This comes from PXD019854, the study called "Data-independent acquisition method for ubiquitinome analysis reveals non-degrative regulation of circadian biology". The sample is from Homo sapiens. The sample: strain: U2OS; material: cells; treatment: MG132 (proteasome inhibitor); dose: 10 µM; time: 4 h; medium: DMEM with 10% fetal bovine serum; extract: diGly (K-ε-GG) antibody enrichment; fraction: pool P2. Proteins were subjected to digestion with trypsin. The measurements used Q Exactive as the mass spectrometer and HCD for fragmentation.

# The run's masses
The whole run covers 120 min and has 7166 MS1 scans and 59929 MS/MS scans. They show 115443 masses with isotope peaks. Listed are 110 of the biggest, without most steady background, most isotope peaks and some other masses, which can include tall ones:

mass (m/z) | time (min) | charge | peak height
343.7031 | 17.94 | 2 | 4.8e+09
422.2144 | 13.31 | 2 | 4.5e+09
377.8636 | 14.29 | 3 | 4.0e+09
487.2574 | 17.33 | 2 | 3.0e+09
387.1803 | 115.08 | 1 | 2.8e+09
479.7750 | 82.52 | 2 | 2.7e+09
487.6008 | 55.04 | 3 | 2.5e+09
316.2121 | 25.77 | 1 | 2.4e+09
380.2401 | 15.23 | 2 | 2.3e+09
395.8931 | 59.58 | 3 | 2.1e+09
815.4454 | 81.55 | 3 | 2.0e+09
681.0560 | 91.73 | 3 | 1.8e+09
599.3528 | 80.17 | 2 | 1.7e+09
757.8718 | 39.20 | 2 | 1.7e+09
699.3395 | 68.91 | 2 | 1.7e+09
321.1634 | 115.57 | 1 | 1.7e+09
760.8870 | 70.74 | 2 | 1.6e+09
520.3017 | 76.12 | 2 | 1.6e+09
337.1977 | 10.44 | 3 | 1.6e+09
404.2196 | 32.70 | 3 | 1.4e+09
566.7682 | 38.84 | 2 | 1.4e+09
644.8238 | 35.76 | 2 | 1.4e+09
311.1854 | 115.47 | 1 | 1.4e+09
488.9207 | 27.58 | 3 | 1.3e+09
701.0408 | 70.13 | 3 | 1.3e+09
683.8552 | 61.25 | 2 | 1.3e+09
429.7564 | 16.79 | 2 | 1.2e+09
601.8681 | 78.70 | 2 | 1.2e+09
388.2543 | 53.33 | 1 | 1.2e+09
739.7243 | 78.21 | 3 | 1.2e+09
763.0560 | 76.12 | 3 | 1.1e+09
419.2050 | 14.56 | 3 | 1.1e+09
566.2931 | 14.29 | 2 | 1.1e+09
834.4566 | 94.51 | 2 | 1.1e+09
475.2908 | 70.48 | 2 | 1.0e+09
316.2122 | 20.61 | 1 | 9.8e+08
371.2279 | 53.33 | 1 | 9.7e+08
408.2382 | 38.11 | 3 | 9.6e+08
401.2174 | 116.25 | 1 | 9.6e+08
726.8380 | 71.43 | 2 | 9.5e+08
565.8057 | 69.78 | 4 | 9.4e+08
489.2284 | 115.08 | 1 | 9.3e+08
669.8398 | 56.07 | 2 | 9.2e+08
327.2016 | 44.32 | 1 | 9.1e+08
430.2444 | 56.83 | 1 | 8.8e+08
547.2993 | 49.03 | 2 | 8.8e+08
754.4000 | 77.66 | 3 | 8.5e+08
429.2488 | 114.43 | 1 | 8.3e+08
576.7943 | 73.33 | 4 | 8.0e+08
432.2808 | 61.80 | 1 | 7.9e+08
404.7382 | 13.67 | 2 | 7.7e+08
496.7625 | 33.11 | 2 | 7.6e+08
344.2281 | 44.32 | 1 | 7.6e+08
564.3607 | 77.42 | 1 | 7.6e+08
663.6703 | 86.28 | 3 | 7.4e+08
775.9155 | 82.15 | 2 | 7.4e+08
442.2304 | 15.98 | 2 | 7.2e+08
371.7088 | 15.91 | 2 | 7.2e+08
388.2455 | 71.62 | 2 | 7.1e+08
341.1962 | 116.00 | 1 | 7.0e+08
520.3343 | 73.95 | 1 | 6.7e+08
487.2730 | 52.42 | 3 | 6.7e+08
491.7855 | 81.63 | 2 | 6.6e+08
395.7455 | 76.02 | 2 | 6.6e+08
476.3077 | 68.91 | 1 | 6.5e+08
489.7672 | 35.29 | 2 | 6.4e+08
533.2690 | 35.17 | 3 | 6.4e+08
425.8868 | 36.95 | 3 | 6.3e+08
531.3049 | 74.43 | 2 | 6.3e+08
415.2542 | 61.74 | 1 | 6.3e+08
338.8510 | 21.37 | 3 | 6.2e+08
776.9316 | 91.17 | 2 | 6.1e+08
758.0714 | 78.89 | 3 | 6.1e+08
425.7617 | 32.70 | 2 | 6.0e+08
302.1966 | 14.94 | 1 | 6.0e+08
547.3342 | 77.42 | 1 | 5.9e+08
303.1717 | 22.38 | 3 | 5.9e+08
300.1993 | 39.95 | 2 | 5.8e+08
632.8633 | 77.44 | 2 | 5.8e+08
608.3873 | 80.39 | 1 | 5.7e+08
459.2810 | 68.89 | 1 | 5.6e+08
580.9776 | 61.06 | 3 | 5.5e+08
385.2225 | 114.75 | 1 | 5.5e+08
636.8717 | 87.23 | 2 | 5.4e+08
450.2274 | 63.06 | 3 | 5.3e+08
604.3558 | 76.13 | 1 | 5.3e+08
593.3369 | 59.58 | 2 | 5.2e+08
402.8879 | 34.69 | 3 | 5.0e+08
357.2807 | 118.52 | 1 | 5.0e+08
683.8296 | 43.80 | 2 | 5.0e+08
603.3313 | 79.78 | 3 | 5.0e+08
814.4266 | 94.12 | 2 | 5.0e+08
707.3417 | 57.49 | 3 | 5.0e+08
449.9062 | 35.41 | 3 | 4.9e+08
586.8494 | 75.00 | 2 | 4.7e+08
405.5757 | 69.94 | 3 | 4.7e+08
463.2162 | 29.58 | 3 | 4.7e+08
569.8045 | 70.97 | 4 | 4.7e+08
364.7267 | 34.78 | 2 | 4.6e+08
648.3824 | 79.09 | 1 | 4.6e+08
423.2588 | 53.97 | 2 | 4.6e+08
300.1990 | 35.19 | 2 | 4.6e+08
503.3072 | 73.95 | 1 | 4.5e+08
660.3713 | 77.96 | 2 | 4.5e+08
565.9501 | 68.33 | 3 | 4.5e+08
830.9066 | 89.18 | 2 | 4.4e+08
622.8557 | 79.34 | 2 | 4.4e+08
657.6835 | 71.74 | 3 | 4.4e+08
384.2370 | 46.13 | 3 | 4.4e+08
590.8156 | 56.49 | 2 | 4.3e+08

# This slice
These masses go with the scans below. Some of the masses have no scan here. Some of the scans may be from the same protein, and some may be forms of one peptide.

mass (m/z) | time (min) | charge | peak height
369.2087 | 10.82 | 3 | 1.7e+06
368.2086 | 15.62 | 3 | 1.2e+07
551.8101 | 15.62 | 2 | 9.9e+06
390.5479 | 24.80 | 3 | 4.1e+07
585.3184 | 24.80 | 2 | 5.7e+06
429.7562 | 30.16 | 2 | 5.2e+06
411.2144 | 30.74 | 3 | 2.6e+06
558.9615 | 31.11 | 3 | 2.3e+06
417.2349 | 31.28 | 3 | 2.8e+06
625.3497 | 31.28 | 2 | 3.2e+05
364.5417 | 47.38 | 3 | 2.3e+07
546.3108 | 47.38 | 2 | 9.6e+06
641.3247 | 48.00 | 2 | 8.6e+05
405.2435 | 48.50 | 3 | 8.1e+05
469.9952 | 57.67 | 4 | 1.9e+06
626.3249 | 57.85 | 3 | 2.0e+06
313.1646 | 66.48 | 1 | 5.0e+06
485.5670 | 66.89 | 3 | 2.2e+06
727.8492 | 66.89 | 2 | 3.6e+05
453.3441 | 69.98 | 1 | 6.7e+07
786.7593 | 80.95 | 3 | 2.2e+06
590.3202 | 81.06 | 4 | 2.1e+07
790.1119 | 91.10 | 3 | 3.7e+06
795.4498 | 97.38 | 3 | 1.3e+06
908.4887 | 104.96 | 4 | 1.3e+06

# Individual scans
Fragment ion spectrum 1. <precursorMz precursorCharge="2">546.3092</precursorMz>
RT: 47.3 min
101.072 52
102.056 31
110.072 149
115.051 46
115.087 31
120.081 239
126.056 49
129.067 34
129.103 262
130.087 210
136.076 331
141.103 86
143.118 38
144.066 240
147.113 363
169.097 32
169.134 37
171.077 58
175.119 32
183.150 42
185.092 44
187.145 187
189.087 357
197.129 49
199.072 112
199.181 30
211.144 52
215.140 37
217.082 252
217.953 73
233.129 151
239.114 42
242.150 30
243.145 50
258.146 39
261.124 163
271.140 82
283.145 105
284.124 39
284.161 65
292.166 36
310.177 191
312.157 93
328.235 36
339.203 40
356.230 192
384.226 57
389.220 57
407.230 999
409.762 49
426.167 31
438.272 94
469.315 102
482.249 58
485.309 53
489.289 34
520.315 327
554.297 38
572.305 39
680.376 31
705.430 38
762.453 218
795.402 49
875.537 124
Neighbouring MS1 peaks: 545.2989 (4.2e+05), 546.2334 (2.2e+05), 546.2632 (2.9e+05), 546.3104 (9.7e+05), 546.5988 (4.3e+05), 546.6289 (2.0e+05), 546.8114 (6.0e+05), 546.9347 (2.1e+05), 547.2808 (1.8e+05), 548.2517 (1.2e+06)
Annotated peaks: 147.11 y1 +K; 310.18 y2 +Y; 407.23 y3 +P; 520.32 y4 +I; 762.45 y5 +K(gg); 875.54 y6 +L; 438.27 y6(2+); 217.08 b2 +DT; 572.31 b4 +LK(gg); 129.10 y1-H2O; 130.09 y1-NH3; 292.17 y2-H2O; 389.22 y3-H2O; 199.07 b2-H2O; 312.16 b3-H2O; 554.30 b4-H2O; 189.09 a2; 183.15 int IP-CO; 187.15 int TL-CO; 197.13 int TL-H2O; 211.14 int IP; 215.14 int TL; 233.13 int PY-CO; 261.12 int PY; 328.24 int LK(gg)-CO; 356.23 int LK(gg); 469.32 int LK(gg)I; 136.08 immonium Y
Likeliest peptide: DTLK(gg)IPYK - confident, 99%
From: NEDD4-binding protein 1 (N4BP1, O75113) (or a close relative)

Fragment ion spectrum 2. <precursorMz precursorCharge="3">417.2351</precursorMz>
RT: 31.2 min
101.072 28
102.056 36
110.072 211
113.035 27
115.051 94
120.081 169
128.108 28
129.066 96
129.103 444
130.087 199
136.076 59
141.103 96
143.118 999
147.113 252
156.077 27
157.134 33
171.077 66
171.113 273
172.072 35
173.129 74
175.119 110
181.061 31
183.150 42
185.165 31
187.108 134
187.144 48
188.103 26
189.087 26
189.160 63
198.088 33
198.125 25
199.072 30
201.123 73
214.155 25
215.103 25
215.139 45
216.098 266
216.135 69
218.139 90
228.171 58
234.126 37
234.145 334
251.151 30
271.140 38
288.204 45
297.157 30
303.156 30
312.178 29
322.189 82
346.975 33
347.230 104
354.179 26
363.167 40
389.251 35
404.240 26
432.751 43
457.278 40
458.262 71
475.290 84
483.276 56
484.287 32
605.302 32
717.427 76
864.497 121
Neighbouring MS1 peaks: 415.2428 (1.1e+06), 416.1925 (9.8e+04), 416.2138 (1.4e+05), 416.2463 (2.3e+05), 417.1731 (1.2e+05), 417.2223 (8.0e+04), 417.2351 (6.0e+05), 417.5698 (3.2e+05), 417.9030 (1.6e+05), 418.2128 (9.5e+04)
Annotated peaks: 147.11 y1 +K; 234.15 y2 +S; 347.23 y3 +I; 475.29 y4 +Q; 717.43 y5 +K(gg); 864.50 y6 +F; 432.75 y6(2+); 171.11 b2 +AV; 129.10 y1-H2O; 130.09 y1-NH3; 216.14 y2-H2O; 457.28 y4-H2O; 458.26 y4-NH3; 143.12 a2; 173.13 int VT-CO; 188.10 int TN-CO; 198.09 int TN-H2O; 201.12 int VT; 216.10 int TN; 363.17 int TNF; 484.29 int K(gg)QI; 605.30 int TNFK(gg); 101.07 immonium Q; 120.08 immonium F
Likeliest peptide: AVTNFK(gg)QISK - confident, 99%
From: Pyridine nucleotide-disulfide oxidoreductase domain-containing protein 1 (PYROXD1, Q8WU10)

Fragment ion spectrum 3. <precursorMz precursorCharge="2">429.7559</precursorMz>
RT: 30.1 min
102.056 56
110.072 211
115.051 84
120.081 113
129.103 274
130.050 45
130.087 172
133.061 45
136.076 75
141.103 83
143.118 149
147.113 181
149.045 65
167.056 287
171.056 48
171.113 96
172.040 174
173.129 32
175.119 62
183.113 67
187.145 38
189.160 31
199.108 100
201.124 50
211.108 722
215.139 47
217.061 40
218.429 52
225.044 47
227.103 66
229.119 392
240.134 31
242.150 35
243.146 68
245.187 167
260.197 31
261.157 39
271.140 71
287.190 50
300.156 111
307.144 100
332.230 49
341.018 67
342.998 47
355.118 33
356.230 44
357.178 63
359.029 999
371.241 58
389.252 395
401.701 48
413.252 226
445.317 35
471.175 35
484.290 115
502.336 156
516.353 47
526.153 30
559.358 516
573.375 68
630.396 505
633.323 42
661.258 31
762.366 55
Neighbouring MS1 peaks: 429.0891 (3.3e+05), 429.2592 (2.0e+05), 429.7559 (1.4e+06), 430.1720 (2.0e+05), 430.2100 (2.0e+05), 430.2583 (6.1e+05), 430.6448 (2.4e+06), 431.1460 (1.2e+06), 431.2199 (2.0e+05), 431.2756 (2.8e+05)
Annotated peaks: 147.11 y1 +K; 389.25 y2 +K(gg); 502.34 y3 +L; 559.36 y4 +G; 630.40 y5 +A; 130.05 b1 +(ac)-S; 229.12 b2 +V; 300.16 b3 +A; 357.18 b4 +G; 129.10 y1-H2O; 130.09 y1-NH3; 371.24 y2-H2O; 211.11 b2-H2O; 102.06 a1; 201.12 a2; 143.12 int VA-CO; 171.11 int VA; 242.15 int AGL; 356.23 int LK(gg); 413.25 int GLK(gg); 484.29 int AGLK(gg)
Likeliest peptide: (ac)-SVAGLK(gg)K - confident, 99%
From: Endophilin-A2 (SH3GL1, Q99961) (or a close relative)

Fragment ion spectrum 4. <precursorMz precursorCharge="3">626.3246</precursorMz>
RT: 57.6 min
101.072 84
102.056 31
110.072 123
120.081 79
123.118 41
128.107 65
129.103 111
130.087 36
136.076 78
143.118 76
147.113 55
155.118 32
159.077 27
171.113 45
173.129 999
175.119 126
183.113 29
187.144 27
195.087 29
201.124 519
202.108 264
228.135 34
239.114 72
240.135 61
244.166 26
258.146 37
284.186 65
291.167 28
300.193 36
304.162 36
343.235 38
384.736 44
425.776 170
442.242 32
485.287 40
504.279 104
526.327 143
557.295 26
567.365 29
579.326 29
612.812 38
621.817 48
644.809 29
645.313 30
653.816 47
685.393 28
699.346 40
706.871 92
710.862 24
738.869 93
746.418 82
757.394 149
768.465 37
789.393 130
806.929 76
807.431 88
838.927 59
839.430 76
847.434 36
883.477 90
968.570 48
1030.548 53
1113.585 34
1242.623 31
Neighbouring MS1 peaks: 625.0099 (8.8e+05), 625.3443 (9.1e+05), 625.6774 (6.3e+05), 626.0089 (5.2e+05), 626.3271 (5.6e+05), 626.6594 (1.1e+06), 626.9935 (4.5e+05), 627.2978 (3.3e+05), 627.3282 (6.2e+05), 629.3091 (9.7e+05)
Annotated peaks: 175.12 y1 +R; 304.16 y2 +E; 504.28 y4 +SL; 746.42 y5 +K(gg); 883.48 y6 +H; 442.24 y6(2+); 1030.55 y7 +F; 653.82 y9(2+) +EM(ox); 738.87 y11(2+) +GI; 789.39 y12(2+) +T; 838.93 y13(2+) +V; 201.12 b2 +TV; 300.19 b3 +V; 1113.59 y8-CH4SO; 1242.62 y9-CH4SO; 621.82 y9-CH4SO(2+); 644.81 y9-H2O(2+); 706.87 y11-CH4SO(2+); 757.39 y12-CH4SO(2+); 806.93 y13-CH4SO(2+); 183.11 b2-H2O; 173.13 a2; 143.12 int GI-CO; 159.08 int TG; 171.11 int GI; 240.14 int VTG-H2O; 258.15 int VTG; 102.06 immonium E; 110.07 immonium H; 120.08 immonium F; 645.31 y9-H2O(2+)+i; 807.43 y13-CH4SO(2+)+i; 839.43 y13(2+)+i
Likeliest peptide: TVVTGIEM(ox)FHK(gg)SLER - confident, 99%
From: Elongation factor Tu, mitochondrial (TUFM, P49411)

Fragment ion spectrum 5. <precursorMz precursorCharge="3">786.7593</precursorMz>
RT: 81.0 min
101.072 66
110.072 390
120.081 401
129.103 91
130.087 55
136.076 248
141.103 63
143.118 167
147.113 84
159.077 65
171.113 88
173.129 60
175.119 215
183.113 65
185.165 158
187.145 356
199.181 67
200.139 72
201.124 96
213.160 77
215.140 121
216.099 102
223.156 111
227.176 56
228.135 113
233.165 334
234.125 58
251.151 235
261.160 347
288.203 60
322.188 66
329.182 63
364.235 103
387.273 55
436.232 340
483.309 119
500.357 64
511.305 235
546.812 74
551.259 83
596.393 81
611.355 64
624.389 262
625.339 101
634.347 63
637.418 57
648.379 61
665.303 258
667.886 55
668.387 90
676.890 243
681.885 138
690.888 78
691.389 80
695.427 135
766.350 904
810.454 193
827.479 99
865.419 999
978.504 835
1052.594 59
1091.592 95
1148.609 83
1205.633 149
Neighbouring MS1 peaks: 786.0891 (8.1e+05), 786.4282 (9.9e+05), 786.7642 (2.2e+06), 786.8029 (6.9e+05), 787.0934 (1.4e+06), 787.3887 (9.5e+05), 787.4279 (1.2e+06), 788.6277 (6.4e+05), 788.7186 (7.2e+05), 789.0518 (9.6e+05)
Annotated peaks: 175.12 y1 +R; 322.19 y2 +F; 436.23 y3 +N; 551.26 y4 +D; 665.30 y5 +N; 766.35 y6 +T; 865.42 y7 +V; 978.50 y8 +I; 1091.59 y9 +I; 1148.61 y10 +G; 1205.63 y11 +G; 261.16 b2 +FL; 511.31 b4 +LH; 624.39 b5 +L; 695.43 b6 +A; 810.45 b7 +D; 1052.59 b8 +K(gg); 634.35 b11(2+) +TGG; 690.89 b12(2+) +I; 625.34 b11-H2O(2+); 681.89 b12-H2O(2+); 233.17 a2; 483.31 a4; 596.39 a5; 143.12 int GI-CO; 159.08 int TG; 171.11 int GI; 173.13 int VT-CO; 183.11 int VT-H2O; 185.17 int IV-CO; 199.18 int LL-CO; 201.12 int VT; 213.16 int IV; 216.10 int TN; 223.16 int LH-CO; 227.18 int LL; 228.14 int GGI; 251.15 int LH; 329.18 int TGGI; 364.24 int LLH; 110.07 immonium H; 120.08 immonium F; 691.39 b12(2+)+i
Likeliest peptide: FLLHLADK(gg)TGGIIVTNDNFR - confident, 99%
From: NEDD4-binding protein 1 (N4BP1, O75113)

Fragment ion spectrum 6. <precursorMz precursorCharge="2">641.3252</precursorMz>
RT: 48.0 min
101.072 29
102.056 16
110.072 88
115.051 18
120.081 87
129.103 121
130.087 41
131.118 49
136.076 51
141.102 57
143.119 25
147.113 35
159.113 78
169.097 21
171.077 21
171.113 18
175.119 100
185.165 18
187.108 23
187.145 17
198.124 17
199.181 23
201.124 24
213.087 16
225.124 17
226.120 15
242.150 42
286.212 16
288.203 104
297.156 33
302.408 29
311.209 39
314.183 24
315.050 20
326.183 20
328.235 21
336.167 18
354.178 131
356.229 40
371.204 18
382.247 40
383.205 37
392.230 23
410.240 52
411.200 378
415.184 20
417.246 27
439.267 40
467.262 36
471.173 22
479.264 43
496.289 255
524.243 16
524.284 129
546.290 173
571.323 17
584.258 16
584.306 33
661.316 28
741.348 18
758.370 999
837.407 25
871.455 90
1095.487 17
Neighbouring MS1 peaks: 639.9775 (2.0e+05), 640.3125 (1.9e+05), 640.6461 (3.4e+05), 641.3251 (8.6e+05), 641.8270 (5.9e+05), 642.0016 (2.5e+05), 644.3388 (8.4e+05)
Annotated peaks: 175.12 y1 +R; 288.20 y2 +L; 417.25 y3 +E; 546.29 y4 +E; 661.32 y5 +D; 758.37 y6 +P; 871.46 y7 +I; 411.20 b3 +(pyro)-QGK(gg); 524.28 b4 +I; 741.35 y6-NH3; 383.21 a3; 496.29 a4; 213.09 int PD; 328.24 int K(gg)I-CO; 356.23 int K(gg)I; 471.17 int PDEE; 584.26 int PDEEL; 101.07 immonium Q; 102.06 immonium E
Likeliest peptide: (pyro)-QGK(gg)IPDEELR - confident, 98%
From: Endophilin-A2 (SH3GL1, Q99961) (or a close relative)

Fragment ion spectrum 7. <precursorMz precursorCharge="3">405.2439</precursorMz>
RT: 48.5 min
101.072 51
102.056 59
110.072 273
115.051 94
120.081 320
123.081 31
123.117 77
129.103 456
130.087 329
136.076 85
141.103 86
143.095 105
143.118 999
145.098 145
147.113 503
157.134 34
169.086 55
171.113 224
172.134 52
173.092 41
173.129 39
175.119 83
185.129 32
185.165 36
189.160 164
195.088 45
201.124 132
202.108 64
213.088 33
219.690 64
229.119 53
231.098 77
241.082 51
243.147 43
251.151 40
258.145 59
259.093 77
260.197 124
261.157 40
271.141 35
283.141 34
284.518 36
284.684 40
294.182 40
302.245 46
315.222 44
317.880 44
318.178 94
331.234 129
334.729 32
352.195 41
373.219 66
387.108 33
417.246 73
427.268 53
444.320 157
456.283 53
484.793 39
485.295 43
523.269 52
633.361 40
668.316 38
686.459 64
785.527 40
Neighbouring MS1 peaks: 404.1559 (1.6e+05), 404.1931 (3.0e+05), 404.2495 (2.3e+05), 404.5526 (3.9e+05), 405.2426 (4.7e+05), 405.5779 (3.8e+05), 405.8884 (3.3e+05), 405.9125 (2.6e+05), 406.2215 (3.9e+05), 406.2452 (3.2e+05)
Annotated peaks: 147.11 y1 +K; 260.20 y2 +I; 331.23 y3 +A; 444.32 y4 +L; 686.46 y5 +K(gg); 785.53 y6 +V; 171.11 b2 +AV; 129.10 y1-H2O; 130.09 y1-NH3; 143.12 a2; 427.27 int K(gg)LA; 102.06 immonium E
Likeliest peptide: AVEEVK(gg)LAIK - confident, 99%
From: Splicing factor, arginine/serine-rich 19 (SCAF1, Q9H7N4) (or a close relative)

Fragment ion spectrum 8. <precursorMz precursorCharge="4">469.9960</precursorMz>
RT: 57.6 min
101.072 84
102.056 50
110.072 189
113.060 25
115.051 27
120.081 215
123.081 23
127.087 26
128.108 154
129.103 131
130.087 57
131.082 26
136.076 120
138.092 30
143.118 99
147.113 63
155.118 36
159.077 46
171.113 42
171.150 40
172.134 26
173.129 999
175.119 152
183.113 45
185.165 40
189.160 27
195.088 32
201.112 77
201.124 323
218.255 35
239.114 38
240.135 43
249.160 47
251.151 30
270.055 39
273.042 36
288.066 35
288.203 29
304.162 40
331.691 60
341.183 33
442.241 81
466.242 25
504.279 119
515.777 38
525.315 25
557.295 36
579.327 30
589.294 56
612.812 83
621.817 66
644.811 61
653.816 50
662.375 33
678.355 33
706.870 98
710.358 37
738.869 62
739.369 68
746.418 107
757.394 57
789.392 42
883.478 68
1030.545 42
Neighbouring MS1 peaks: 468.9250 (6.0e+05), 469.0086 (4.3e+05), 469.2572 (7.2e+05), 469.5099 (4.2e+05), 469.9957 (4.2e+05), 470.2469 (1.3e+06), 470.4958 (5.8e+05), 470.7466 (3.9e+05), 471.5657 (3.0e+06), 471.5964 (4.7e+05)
Same neutral mass as scan 4, in a different charge state and at about the same time. Shared peaks include that scan's y4, y5, y6, y6(2+), y7, y9(2+), y11(2+) and y12(2+).
Annotated peaks: 175.12 y1 +R; 304.16 y2 +E; 504.28 y4 +SL; 746.42 y5 +K(gg); 883.48 y6 +H; 442.24 y6(2+); 1030.55 y7 +F; 515.78 y7(2+); 589.29 y8(2+) +M(ox); 653.82 y9(2+) +E; 710.36 y10(2+) +I; 738.87 y11(2+) +G; 789.39 y12(2+) +T; 201.12 b2 +TV; 557.30 y8-CH4SO(2+); 621.82 y9-CH4SO(2+); 644.81 y9-H2O(2+); 678.36 y10-CH4SO(2+); 706.87 y11-CH4SO(2+); 757.39 y12-CH4SO(2+); 183.11 b2-H2O; 173.13 a2; 131.08 int TG-CO; 143.12 int GI-CO; 159.08 int TG; 171.11 int GI; 102.06 immonium E; 110.07 immonium H; 120.08 immonium F; 739.37 y11(2+)+i
Likeliest peptide: TVVTGIEM(ox)FHK(gg)SLER - confident, 99%
From: Elongation factor Tu, mitochondrial (TUFM, P49411)

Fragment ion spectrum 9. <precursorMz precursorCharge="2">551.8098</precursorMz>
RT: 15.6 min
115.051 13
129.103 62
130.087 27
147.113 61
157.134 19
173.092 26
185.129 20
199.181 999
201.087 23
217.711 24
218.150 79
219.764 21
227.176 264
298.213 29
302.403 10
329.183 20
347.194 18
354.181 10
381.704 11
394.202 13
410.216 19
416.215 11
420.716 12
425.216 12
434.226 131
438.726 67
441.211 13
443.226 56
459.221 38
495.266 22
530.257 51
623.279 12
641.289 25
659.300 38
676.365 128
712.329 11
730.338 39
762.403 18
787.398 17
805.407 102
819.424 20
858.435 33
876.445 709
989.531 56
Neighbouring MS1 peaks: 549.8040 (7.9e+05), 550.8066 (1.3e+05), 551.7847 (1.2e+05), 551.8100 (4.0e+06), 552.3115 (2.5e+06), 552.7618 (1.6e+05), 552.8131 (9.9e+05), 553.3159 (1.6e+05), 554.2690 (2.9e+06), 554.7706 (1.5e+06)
Annotated peaks: 147.11 y1 +K; 218.15 y2 +A; 347.19 y3 +E; 434.23 y4 +S; 676.37 y5 +K(gg); 805.41 y6 +E; 876.45 y7 +A; 438.73 y7(2+); 989.53 y8 +I; 495.27 y8(2+); 227.18 b2 +LI; 298.21 b3 +A; 129.10 y1-H2O; 130.09 y1-NH3; 329.18 y3-H2O; 416.22 y4-H2O; 787.40 y6-H2O; 394.20 y6-H2O(2+); 858.44 y7-H2O; 199.18 a2; 157.13 int IA-CO; 173.09 int AE-CO; 185.13 int IA; 201.09 int AE; 425.22 int AEK(gg)-H2O; 441.21 int EK(gg)S-H2O; 443.23 int AEK(gg); 459.22 int EK(gg)S; 530.26 int AEK(gg)S
Likeliest peptide: LIAEK(gg)SEAK - confident, 99%
From: Pyridine nucleotide-disulfide oxidoreductase domain-containing protein 1 (PYROXD1, Q8WU10)

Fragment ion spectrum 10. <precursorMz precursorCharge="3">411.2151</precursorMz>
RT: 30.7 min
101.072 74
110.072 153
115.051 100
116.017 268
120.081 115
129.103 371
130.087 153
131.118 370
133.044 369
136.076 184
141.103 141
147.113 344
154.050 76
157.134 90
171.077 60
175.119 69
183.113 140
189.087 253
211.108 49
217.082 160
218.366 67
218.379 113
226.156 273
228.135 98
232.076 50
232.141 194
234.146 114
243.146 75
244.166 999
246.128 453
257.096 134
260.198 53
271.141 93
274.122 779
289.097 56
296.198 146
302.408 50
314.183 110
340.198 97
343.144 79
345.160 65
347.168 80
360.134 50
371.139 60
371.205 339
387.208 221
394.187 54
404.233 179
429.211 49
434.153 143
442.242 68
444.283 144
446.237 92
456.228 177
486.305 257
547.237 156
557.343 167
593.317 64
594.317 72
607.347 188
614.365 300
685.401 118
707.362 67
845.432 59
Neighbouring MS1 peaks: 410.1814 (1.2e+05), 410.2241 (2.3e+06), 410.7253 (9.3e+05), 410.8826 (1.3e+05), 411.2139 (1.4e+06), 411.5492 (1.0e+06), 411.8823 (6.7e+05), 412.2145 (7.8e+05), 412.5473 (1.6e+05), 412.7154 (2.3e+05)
Annotated peaks: 147.11 y1 +K; 244.17 y2 +P; 486.31 y3 +K(gg); 557.34 y4 +A; 614.37 y5 +G; 685.40 y6 +A; 845.43 y7 +C(cam); 274.12 b2 +LC(cam); 387.21 b3 +L; 547.24 b4 +C(cam); 129.10 y1-H2O; 130.09 y1-NH3; 226.16 y2-H2O; 246.13 a2; 289.10 int C(cam)AG; 345.16 int LC(cam)A; 360.13 int C(cam)AGA; 371.21 int GAK(gg); 434.15 int C(cam)LC(cam); 442.24 int AGAK(gg); 133.04 immonium C(cam)
Likeliest peptide: LC(cam)LC(cam)AGAK(gg)PK - confident, 99%
From: Pyridine nucleotide-disulfide oxidoreductase domain-containing protein 1 (PYROXD1, Q8WU10)

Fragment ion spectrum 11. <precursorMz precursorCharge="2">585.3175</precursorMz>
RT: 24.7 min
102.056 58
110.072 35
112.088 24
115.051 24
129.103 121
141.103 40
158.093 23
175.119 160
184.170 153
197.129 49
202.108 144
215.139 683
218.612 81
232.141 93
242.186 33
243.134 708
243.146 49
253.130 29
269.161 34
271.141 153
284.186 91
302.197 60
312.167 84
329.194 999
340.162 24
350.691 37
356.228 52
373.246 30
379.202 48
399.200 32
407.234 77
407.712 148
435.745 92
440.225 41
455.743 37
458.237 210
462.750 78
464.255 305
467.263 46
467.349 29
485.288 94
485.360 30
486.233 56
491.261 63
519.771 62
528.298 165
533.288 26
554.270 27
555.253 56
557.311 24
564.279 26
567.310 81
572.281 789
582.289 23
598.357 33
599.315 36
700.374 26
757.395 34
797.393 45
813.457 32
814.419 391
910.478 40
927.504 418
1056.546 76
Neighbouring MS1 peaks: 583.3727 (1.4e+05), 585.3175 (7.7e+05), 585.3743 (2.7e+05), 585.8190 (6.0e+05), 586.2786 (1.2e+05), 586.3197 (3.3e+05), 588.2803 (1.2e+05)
Annotated peaks: 175.12 y1 +R; 232.14 y2 +G; 329.19 y3 +P; 458.24 y4 +E; 572.28 y5 +N; 814.42 y6 +K(gg); 407.71 y6(2+); 927.50 y7 +L; 464.26 y7(2+); 1056.55 y8 +E; 243.13 b2 +LE; 598.36 b4 +LK(gg); 158.09 y1-NH3; 312.17 y3-NH3; 440.23 y4-H2O; 554.27 y5-H2O; 555.25 y5-NH3; 797.39 y6-NH3; 399.20 y6-NH3(2+); 910.48 y7-NH3; 455.74 y7-NH3(2+); 519.77 y8-H2O(2+); 215.14 a2; 356.23 int LK(gg); 486.23 int K(gg)NE; 599.32 int ELK(gg)N; 102.06 immonium E; 112.09 immonium R-NH3
Likeliest peptide: LELK(gg)NEPGR - confident, 99%
From: NEDD4-binding protein 1 (N4BP1, O75113)

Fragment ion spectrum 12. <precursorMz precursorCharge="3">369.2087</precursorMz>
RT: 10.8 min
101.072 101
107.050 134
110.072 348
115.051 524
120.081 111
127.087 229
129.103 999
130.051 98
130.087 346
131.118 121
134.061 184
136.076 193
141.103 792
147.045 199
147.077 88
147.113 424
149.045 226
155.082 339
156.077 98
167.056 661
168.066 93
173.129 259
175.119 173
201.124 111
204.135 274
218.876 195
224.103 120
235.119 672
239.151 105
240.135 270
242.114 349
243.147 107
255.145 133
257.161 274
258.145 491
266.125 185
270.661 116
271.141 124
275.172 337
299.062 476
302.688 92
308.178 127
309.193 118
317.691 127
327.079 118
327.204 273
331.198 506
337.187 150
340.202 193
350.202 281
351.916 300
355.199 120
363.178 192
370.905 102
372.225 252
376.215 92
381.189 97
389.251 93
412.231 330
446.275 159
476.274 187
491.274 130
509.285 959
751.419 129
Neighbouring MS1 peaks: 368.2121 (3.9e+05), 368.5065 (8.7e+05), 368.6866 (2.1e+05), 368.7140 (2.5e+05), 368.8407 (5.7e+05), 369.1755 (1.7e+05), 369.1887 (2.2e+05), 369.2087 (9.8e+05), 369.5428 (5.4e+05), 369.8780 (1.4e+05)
Annotated peaks: 147.11 y1 +K; 275.17 y2 +Q; 412.23 y3 +H; 509.29 y4 +P; 255.15 y4(2+); 751.42 y5 +K(gg); 376.22 y5(2+); 476.27 y7(2+) +SI; 155.08 b2 +PG; 242.11 b3 +S; 355.20 b4 +I; 129.10 y1-H2O; 130.09 y1-NH3; 257.16 y2-H2O; 258.15 y2-NH3; 491.27 y4-H2O; 224.10 b3-H2O; 337.19 b4-H2O; 127.09 a2; 327.20 a4; 363.18 int PHQ; 101.07 immonium Q; 110.07 immonium H
Likeliest peptide: PGSIK(gg)PHQK - confident, 99%
From: Elongation factor Tu, mitochondrial (TUFM, P49411)

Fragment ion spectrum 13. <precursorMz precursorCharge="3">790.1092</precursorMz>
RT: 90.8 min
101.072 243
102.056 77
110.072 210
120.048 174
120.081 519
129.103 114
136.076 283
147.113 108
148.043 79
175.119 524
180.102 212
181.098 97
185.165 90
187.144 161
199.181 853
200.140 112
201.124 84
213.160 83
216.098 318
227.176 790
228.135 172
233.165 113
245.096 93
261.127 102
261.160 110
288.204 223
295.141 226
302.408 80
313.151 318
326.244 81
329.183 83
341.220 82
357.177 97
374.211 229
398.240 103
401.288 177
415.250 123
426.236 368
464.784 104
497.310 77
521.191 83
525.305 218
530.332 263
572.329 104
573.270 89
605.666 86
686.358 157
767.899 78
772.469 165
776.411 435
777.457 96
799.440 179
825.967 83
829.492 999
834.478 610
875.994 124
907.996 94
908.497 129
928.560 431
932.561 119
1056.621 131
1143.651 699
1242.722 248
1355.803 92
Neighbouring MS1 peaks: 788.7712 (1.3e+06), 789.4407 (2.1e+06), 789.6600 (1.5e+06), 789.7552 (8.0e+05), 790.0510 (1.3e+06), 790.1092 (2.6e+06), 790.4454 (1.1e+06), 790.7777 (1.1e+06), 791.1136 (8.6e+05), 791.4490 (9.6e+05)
Annotated peaks: none
Likeliest peptide: unidentified

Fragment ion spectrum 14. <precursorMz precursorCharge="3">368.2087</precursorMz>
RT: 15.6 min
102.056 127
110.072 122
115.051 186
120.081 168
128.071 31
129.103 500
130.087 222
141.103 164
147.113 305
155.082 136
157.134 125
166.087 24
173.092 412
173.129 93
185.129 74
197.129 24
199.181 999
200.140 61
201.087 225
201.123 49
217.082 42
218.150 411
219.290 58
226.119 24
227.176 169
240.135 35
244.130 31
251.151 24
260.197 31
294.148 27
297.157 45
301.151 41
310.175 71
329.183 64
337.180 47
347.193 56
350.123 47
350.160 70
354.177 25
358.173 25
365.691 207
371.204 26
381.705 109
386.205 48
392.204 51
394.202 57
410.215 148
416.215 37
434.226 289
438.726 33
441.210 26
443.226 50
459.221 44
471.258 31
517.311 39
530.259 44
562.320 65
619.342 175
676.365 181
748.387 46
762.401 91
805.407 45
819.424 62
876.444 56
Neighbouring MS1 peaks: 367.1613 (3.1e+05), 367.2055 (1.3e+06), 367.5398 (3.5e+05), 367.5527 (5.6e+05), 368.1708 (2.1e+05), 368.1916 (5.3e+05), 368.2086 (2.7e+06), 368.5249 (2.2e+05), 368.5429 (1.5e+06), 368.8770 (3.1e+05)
Same neutral mass as scan 9, in a different charge state and at about the same time. Shared peaks include scan 9's y1, y2, y3, y4, y5, y6, y7 and y7(2+).
Annotated peaks: 147.11 y1 +K; 218.15 y2 +A; 347.19 y3 +E; 434.23 y4 +S; 676.37 y5 +K(gg); 805.41 y6 +E; 876.44 y7 +A; 438.73 y7(2+); 227.18 b2 +LI; 129.10 y1-H2O; 130.09 y1-NH3; 200.14 y2-H2O; 201.12 y2-NH3; 329.18 y3-H2O; 416.22 y4-H2O; 394.20 y6-H2O(2+); 199.18 a2; 157.13 int IA-CO; 173.09 int AE-CO; 185.13 int IA; 201.09 int AE; 217.08 int SE; 441.21 int EK(gg)S-H2O; 443.23 int AEK(gg); 459.22 int EK(gg)S; 530.26 int AEK(gg)S; 102.06 immonium E
Likeliest peptide: LIAEK(gg)SEAK - confident, 99%
From: Pyridine nucleotide-disulfide oxidoreductase domain-containing protein 1 (PYROXD1, Q8WU10)

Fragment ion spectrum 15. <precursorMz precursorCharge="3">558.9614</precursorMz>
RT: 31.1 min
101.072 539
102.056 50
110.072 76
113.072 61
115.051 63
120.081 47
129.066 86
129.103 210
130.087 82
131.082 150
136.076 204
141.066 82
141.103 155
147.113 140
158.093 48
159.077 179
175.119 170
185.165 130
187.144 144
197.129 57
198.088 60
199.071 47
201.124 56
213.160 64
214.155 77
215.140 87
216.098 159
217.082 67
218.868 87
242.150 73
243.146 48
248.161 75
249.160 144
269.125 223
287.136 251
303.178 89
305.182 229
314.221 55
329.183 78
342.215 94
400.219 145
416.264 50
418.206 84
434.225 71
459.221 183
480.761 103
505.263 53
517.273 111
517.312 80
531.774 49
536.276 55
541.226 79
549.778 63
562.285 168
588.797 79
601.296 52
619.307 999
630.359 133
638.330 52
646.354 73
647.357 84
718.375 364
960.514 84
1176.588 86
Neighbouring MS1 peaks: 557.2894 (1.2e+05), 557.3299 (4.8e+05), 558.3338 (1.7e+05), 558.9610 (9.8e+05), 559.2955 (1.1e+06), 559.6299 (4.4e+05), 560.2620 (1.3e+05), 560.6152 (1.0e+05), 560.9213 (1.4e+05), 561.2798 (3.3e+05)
Annotated peaks: 147.11 y1 +K; 248.16 y2 +T; 305.18 y3 +G; 434.23 y4 +E; 505.26 y5 +A; 562.29 y6 +G; 619.31 y7 +G; 718.38 y8 +V; 960.51 y9 +K(gg); 480.76 y9(2+); 1176.59 y11 +SE; 588.80 y11(2+); 638.33 y12(2+) +V; 159.08 b2 +AS; 287.14 b3 +Q; 400.22 b4 +L; 129.10 y1-H2O; 130.09 y1-NH3; 601.30 y7-H2O; 536.28 y10-H2O(2+); 141.07 b2-H2O; 269.13 b3-H2O; 131.08 a2; 115.05 int GG; 129.07 int GA; 185.17 int LV-CO; 198.09 int SQ-H2O; 199.07 int SE-H2O; 213.16 int LV; 214.16 int QL-CO; 216.10 int SQ; 217.08 int SE; 242.15 int QL; 314.22 int K(gg)V-CO; 329.18 int SQL; 342.22 int K(gg)V; 459.22 int SEK(gg); 101.07 immonium Q; 102.06 immonium E
Likeliest peptide: ASQLVSEK(gg)VGGAEGTK - confident, 99%
From: Endophilin-A2 (SH3GL1, Q99961)

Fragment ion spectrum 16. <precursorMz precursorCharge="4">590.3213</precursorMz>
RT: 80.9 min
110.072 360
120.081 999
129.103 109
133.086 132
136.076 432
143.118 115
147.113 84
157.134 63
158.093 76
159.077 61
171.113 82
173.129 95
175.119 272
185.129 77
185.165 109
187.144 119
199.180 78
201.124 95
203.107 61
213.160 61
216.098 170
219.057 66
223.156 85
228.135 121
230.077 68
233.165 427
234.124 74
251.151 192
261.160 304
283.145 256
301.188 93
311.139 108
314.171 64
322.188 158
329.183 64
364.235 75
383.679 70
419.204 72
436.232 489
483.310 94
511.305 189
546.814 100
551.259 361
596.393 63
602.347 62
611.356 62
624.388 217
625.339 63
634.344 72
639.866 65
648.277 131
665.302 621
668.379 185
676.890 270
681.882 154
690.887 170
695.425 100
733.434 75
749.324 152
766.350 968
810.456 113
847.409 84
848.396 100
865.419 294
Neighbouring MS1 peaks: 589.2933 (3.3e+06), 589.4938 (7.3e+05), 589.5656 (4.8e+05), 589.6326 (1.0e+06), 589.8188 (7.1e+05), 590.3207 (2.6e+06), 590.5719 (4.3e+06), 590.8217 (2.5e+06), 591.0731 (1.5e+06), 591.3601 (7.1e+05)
The same neutral mass as scan 5, in a different charge state and at about the same time. Shared peaks include scan 5's b12(2+), y1, y2, y3, y4, y5, y6 and y7.
Annotated peaks: 175.12 y1 +R; 322.19 y2 +F; 436.23 y3 +N; 551.26 y4 +D; 665.30 y5 +N; 766.35 y6 +T; 383.68 y6(2+); 865.42 y7 +V; 261.16 b2 +FL; 511.31 b4 +LH; 624.39 b5 +L; 695.43 b6 +A; 810.46 b7 +D; 634.34 b11(2+); 690.89 b12(2+) +I; 158.09 y1-NH3; 419.20 y3-NH3; 648.28 y5-NH3; 749.32 y6-NH3; 847.41 y7-H2O; 848.40 y7-NH3; 625.34 b11-H2O(2+); 681.88 b12-H2O(2+); 233.17 a2; 483.31 a4; 596.39 a5; 143.12 int GI-CO; 157.13 int LA-CO; 159.08 int TG; 171.11 int GI; 173.13 int VT-CO; 185.13 int LA; 185.17 int IV-CO; 201.12 int VT; 213.16 int IV; 216.10 int TN; 223.16 int LH-CO; 228.14 int GGI; 230.08 int ND; 251.15 int LH; 329.18 int TGGI; 364.24 int LLH; 110.07 immonium H; 120.08 immonium F
Likeliest peptide: FLLHLADK(gg)TGGIIVTNDNFR - confident, 99%
From: NEDD4-binding protein 1 (N4BP1, O75113)

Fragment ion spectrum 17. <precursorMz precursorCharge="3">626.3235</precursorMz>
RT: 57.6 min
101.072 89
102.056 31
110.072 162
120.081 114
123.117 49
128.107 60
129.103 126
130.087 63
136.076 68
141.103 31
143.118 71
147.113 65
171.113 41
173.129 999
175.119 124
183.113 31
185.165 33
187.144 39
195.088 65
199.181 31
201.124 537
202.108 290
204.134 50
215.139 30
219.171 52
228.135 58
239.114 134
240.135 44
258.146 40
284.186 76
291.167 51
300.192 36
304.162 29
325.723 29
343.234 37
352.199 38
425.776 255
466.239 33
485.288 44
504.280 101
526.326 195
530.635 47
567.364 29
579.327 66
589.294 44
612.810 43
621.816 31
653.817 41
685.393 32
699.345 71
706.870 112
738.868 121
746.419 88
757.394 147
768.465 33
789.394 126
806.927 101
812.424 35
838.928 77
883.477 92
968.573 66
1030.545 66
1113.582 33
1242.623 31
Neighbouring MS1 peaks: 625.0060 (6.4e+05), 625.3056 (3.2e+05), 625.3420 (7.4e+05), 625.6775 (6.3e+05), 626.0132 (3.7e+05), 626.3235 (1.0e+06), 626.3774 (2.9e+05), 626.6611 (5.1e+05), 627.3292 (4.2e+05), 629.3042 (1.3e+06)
Same precursor as scan 4 and at about the same time. Recurring here: scan 4's y4, y5, y6, y7, y9(2+), y11(2+), y12(2+) and y13(2+).
Annotated peaks: 175.12 y1 +R; 304.16 y2 +E; 504.28 y4 +SL; 746.42 y5 +K(gg); 883.48 y6 +H; 1030.55 y7 +F; 589.29 y8(2+) +M(ox); 653.82 y9(2+) +E; 738.87 y11(2+) +GI; 789.39 y12(2+) +T; 838.93 y13(2+) +V; 201.12 b2 +TV; 300.19 b3 +V; 1113.58 y8-CH4SO; 1242.62 y9-CH4SO; 621.82 y9-CH4SO(2+); 706.87 y11-CH4SO(2+); 757.39 y12-CH4SO(2+); 806.93 y13-CH4SO(2+); 183.11 b2-H2O; 173.13 a2; 143.12 int GI-CO; 171.11 int GI; 240.14 int VTG-H2O; 258.15 int VTG; 102.06 immonium E; 110.07 immonium H; 120.08 immonium F
Likeliest peptide: TVVTGIEM(ox)FHK(gg)SLER - confident, 99%
From: Elongation factor Tu, mitochondrial (TUFM, P49411)

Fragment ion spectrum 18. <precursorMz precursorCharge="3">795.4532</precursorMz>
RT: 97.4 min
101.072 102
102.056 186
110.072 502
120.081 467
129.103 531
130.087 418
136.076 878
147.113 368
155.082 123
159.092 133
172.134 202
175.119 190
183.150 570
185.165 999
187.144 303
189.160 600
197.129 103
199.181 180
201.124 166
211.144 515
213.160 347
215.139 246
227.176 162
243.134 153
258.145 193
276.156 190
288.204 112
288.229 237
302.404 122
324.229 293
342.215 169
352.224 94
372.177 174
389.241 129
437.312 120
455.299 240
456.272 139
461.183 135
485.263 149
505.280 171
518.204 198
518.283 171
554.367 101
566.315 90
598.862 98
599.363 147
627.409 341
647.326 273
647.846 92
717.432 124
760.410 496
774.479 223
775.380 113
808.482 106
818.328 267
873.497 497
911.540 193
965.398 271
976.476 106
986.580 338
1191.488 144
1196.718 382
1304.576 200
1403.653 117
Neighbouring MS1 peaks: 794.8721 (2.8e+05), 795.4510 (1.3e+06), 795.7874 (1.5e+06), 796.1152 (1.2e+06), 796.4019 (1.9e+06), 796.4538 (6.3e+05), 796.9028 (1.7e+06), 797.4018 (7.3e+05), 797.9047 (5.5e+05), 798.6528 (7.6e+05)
Annotated peaks: 147.11 y1 +K; 276.16 y2 +E; 389.24 y3 +I; 518.28 y4 +E; 647.33 y5 +E; 760.41 y6 +L; 873.50 y7 +L; 986.58 y8 +L; 1196.72 y10 +PL; 598.86 y10(2+); 213.16 b2 +VI; 455.30 b3 +K(gg); 554.37 b4 +V; 717.43 b5 +Y; 129.10 y1-H2O; 130.09 y1-NH3; 258.15 y2-H2O; 185.17 a2; 324.23 int PLL; 372.18 int LEE; 437.31 int PLLL; 485.26 int LLEE; 505.28 int K(gg)VY; 102.06 immonium E; 136.08 immonium Y
Likeliest peptide: VIK(gg)VYGPSTEPLLLLEEIEK - confident, 99%
From: NEDD4-binding protein 1 (N4BP1, O75113)

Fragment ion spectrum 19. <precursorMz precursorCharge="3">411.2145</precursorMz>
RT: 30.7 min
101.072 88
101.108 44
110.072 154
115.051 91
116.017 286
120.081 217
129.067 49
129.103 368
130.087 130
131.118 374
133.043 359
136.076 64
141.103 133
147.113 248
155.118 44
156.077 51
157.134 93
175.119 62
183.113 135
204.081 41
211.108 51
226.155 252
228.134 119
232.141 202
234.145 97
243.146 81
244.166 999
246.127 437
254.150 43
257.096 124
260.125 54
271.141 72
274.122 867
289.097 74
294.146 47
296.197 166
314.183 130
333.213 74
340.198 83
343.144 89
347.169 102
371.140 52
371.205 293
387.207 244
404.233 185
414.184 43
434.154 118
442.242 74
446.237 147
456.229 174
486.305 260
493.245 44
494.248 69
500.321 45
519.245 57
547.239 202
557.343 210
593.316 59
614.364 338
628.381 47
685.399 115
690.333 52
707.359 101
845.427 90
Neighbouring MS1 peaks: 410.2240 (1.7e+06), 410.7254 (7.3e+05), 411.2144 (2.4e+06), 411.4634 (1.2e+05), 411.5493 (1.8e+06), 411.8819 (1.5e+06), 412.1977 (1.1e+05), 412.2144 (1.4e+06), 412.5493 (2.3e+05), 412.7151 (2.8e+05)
The same precursor as scan 10 and at about the same time. Recurring here: that scan's b4, y1, y2, y3, y4, y5, y6 and y7.
Annotated peaks: 147.11 y1 +K; 244.17 y2 +P; 486.31 y3 +K(gg); 557.34 y4 +A; 614.36 y5 +G; 685.40 y6 +A; 845.43 y7 +C(cam); 274.12 b2 +LC(cam); 387.21 b3 +L; 547.24 b4 +C(cam); 129.10 y1-H2O; 130.09 y1-NH3; 226.16 y2-H2O; 246.13 a2; 519.25 a4; 101.07 int AG-CO; 129.07 int AG; 289.10 int C(cam)AG; 314.18 int AK(gg); 340.20 int K(gg)P; 371.21 int GAK(gg); 434.15 int C(cam)LC(cam); 442.24 int AGAK(gg); 101.11 immonium K; 133.04 immonium C(cam)
Likeliest peptide: LC(cam)LC(cam)AGAK(gg)PK - confident, 99%
From: Pyridine nucleotide-disulfide oxidoreductase domain-containing protein 1 (PYROXD1, Q8WU10)

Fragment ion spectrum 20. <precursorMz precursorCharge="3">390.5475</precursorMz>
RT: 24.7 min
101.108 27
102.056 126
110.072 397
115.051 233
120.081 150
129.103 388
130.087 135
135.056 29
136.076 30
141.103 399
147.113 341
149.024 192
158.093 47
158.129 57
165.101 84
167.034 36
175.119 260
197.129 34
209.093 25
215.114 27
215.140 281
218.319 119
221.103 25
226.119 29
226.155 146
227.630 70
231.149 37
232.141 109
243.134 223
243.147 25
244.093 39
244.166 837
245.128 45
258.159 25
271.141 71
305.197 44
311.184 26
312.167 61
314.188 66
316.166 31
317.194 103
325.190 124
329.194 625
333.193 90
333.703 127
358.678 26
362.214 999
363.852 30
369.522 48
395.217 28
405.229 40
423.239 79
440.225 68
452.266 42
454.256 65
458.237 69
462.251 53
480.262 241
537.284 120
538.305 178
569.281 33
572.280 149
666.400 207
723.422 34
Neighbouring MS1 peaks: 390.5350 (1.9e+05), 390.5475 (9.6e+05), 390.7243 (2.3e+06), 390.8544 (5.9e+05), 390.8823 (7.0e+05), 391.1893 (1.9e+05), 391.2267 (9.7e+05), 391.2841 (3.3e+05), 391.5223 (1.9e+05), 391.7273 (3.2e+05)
Same neutral mass as scan 11, in a different charge state and at about the same time. Recurring here: scan 11's b2, y1, y2, y3, y4 and y5.
Annotated peaks: 175.12 y1 +R; 232.14 y2 +G; 329.19 y3 +P; 165.10 y3(2+); 458.24 y4 +E; 572.28 y5 +N; 243.13 b2 +LE; 158.09 y1-NH3; 215.11 y2-NH3; 311.18 y3-H2O; 312.17 y3-NH3; 440.23 y4-H2O; 215.14 a2; 102.06 immonium E
Likeliest peptide: LELK(gg)NEPGR - confident, 99%
From: NEDD4-binding protein 1 (N4BP1, O75113)

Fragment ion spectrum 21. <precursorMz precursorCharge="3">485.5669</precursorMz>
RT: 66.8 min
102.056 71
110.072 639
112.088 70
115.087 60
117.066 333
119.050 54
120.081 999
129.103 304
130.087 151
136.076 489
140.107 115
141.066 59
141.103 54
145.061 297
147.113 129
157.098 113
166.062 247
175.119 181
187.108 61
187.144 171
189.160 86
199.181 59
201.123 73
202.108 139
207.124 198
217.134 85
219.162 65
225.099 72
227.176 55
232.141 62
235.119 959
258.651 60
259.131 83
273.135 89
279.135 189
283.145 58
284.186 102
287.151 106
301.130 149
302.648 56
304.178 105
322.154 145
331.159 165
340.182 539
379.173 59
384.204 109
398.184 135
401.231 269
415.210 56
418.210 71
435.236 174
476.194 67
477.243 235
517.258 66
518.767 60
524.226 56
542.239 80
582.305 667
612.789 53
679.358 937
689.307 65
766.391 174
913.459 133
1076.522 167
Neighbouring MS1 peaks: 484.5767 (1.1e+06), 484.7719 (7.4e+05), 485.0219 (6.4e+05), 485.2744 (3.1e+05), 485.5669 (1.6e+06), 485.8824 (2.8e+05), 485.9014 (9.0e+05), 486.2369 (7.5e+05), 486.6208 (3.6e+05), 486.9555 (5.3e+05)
Annotated peaks: 279.14 y2 +PY; 435.24 y3 +R; 582.31 y4 +F; 679.36 y5 +P; 340.18 y5(2+); 766.39 y6 +S; 913.46 y7 +F; 1076.52 y8 +Y; 145.06 b2 +GS; 379.17 b4 +PH; 542.24 b5 +Y; 689.31 b6 +F; 418.21 y3-NH3; 283.15 y4-NH3(2+); 524.23 b5-H2O; 117.07 a2; 207.12 int PH-CO; 235.12 int PH; 273.14 int HY-CO; 301.13 int HY; 304.18 int FR; 322.15 int SPH; 398.18 int PHY; 401.23 int PFR; 110.07 immonium H; 112.09 immonium R-NH3; 120.08 immonium F; 136.08 immonium Y
Likeliest peptide: GSPHYFSPFRPY - confident, 99%
From: Serine/arginine-rich splicing factor 9 (SRSF9, Q13242)

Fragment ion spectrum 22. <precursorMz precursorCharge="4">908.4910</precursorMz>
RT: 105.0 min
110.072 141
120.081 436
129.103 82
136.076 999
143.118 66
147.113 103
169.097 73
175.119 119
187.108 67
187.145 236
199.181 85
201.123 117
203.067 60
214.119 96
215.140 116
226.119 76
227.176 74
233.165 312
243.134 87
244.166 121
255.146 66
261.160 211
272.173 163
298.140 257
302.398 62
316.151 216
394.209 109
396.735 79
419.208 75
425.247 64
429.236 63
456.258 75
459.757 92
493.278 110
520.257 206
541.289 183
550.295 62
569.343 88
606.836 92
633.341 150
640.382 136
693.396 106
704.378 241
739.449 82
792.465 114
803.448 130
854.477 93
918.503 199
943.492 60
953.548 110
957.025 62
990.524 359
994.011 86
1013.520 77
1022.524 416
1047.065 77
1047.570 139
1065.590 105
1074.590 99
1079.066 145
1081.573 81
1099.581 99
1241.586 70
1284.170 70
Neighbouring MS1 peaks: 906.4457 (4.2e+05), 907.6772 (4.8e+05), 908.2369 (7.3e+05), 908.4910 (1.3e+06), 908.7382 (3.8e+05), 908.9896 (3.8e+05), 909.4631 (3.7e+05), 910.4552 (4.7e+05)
Annotated peaks: 175.12 y1 +R; 272.17 y2 +P; 419.21 y3 +M(ox); 520.26 y4 +T; 633.34 y5 +L; 704.38 y6 +A; 803.45 y7 +V; 943.49 y16(2+); 994.01 y17(2+) +T; 1022.52 y18(2+) +G; 1079.07 y19(2+) +L; 261.16 b2 +FL; 854.48 b8; 953.55 b9 +V; 255.15 y2-NH3; 456.26 y4-CH4SO; 569.34 y5-CH4SO; 640.38 y6-CH4SO; 739.45 y7-CH4SO; 990.52 y18-CH4SO(2+); 1013.52 y18-H2O(2+); 1047.07 y19-CH4SO(2+); 233.17 a2; 169.10 int PA; 187.15 int LT-CO; 199.18 int LL-CO; 201.12 int VT; 214.12 int NV; 215.14 int LT; 227.18 int LL; 394.21 int PPAQ; 493.28 int PPAQV; 120.08 immonium F; 136.08 immonium Y; 1047.57 y19-CH4SO(2+)+i
Likeliest peptide: FLPPAQVTVVGSYLLGTC(cam)IRPDINVDVALTM(ox)PR with an M+2 precursor - fairly confident, 90%
From: Nucleolar protein 6 (NOL6, Q9H6R4)

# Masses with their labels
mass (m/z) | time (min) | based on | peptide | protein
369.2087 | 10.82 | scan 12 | PGSIK(gg)PHQK | TUFM
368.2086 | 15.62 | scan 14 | LIAEK(gg)SEAK | PYROXD1
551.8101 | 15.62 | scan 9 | LIAEK(gg)SEAK | PYROXD1
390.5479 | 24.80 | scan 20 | LELK(gg)NEPGR | N4BP1
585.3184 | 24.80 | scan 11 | LELK(gg)NEPGR | N4BP1
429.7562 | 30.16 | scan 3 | (ac)-SVAGLK(gg)K | SH3GL1 (or a close relative)
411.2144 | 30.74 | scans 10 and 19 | LC(cam)LC(cam)AGAK(gg)PK | PYROXD1
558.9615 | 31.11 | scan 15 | ASQLVSEK(gg)VGGAEGTK | SH3GL1
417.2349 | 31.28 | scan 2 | AVTNFK(gg)QISK | PYROXD1
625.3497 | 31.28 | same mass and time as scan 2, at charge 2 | AVTNFK(gg)QISK | PYROXD1
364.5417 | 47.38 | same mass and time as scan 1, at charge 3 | DTLK(gg)IPYK | N4BP1 (or a close relative)
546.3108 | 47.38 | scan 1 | DTLK(gg)IPYK | N4BP1 (or a close relative)
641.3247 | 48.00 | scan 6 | (pyro)-QGK(gg)IPDEELR | SH3GL1 (or a close relative)
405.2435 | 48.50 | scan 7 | AVEEVK(gg)LAIK | SCAF1 (or a close relative)
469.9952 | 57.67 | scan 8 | TVVTGIEM(ox)FHK(gg)SLER | TUFM
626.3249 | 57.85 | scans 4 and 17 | TVVTGIEM(ox)FHK(gg)SLER | TUFM
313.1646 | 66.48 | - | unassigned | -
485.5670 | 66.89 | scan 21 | GSPHYFSPFRPY | SRSF9
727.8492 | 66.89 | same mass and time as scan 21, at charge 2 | GSPHYFSPFRPY | SRSF9
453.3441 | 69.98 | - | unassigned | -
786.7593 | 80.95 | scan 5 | FLLHLADK(gg)TGGIIVTNDNFR | N4BP1
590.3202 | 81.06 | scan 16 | FLLHLADK(gg)TGGIIVTNDNFR | N4BP1
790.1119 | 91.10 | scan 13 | unassigned | -
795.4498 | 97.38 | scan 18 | VIK(gg)VYGPSTEPLLLLEEIEK | N4BP1
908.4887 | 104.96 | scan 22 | FLPPAQVTVVGSYLLGTC(cam)IRPDINVDVALTM(ox)PR with an M+2 precursor | NOL6

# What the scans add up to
- Scans 1, 5, 11, 16, 18 and 20: 4 peptides of NEDD4-binding protein 1 (N4BP1, O75113). These scans cover residues 367-386, 598-614 and 707-726 of its 896 residues. 1 of the peptides could also come from a close relative.
- Scans 2, 9, 10, 14 and 19: 3 peptides of Pyridine nucleotide-disulfide oxidoreductase domain-containing protein 1 (PYROXD1, Q8WU10). These scans cover residues 49-58, 110-119 and 197-205 of its 500 residues.
- Scans 3, 6 and 15: 3 peptides of Endophilin-A2 (SH3GL1, Q99961). These scans cover residues 2-8, 13-28 and 175-184 of its 368 residues. 2 of the peptides could also come from a close relative.
- Scans 4, 8, 12 and 17: 2 peptides of Elongation factor Tu, mitochondrial (TUFM, P49411). These scans cover residues 304-318 and 346-354 of its 455 residues.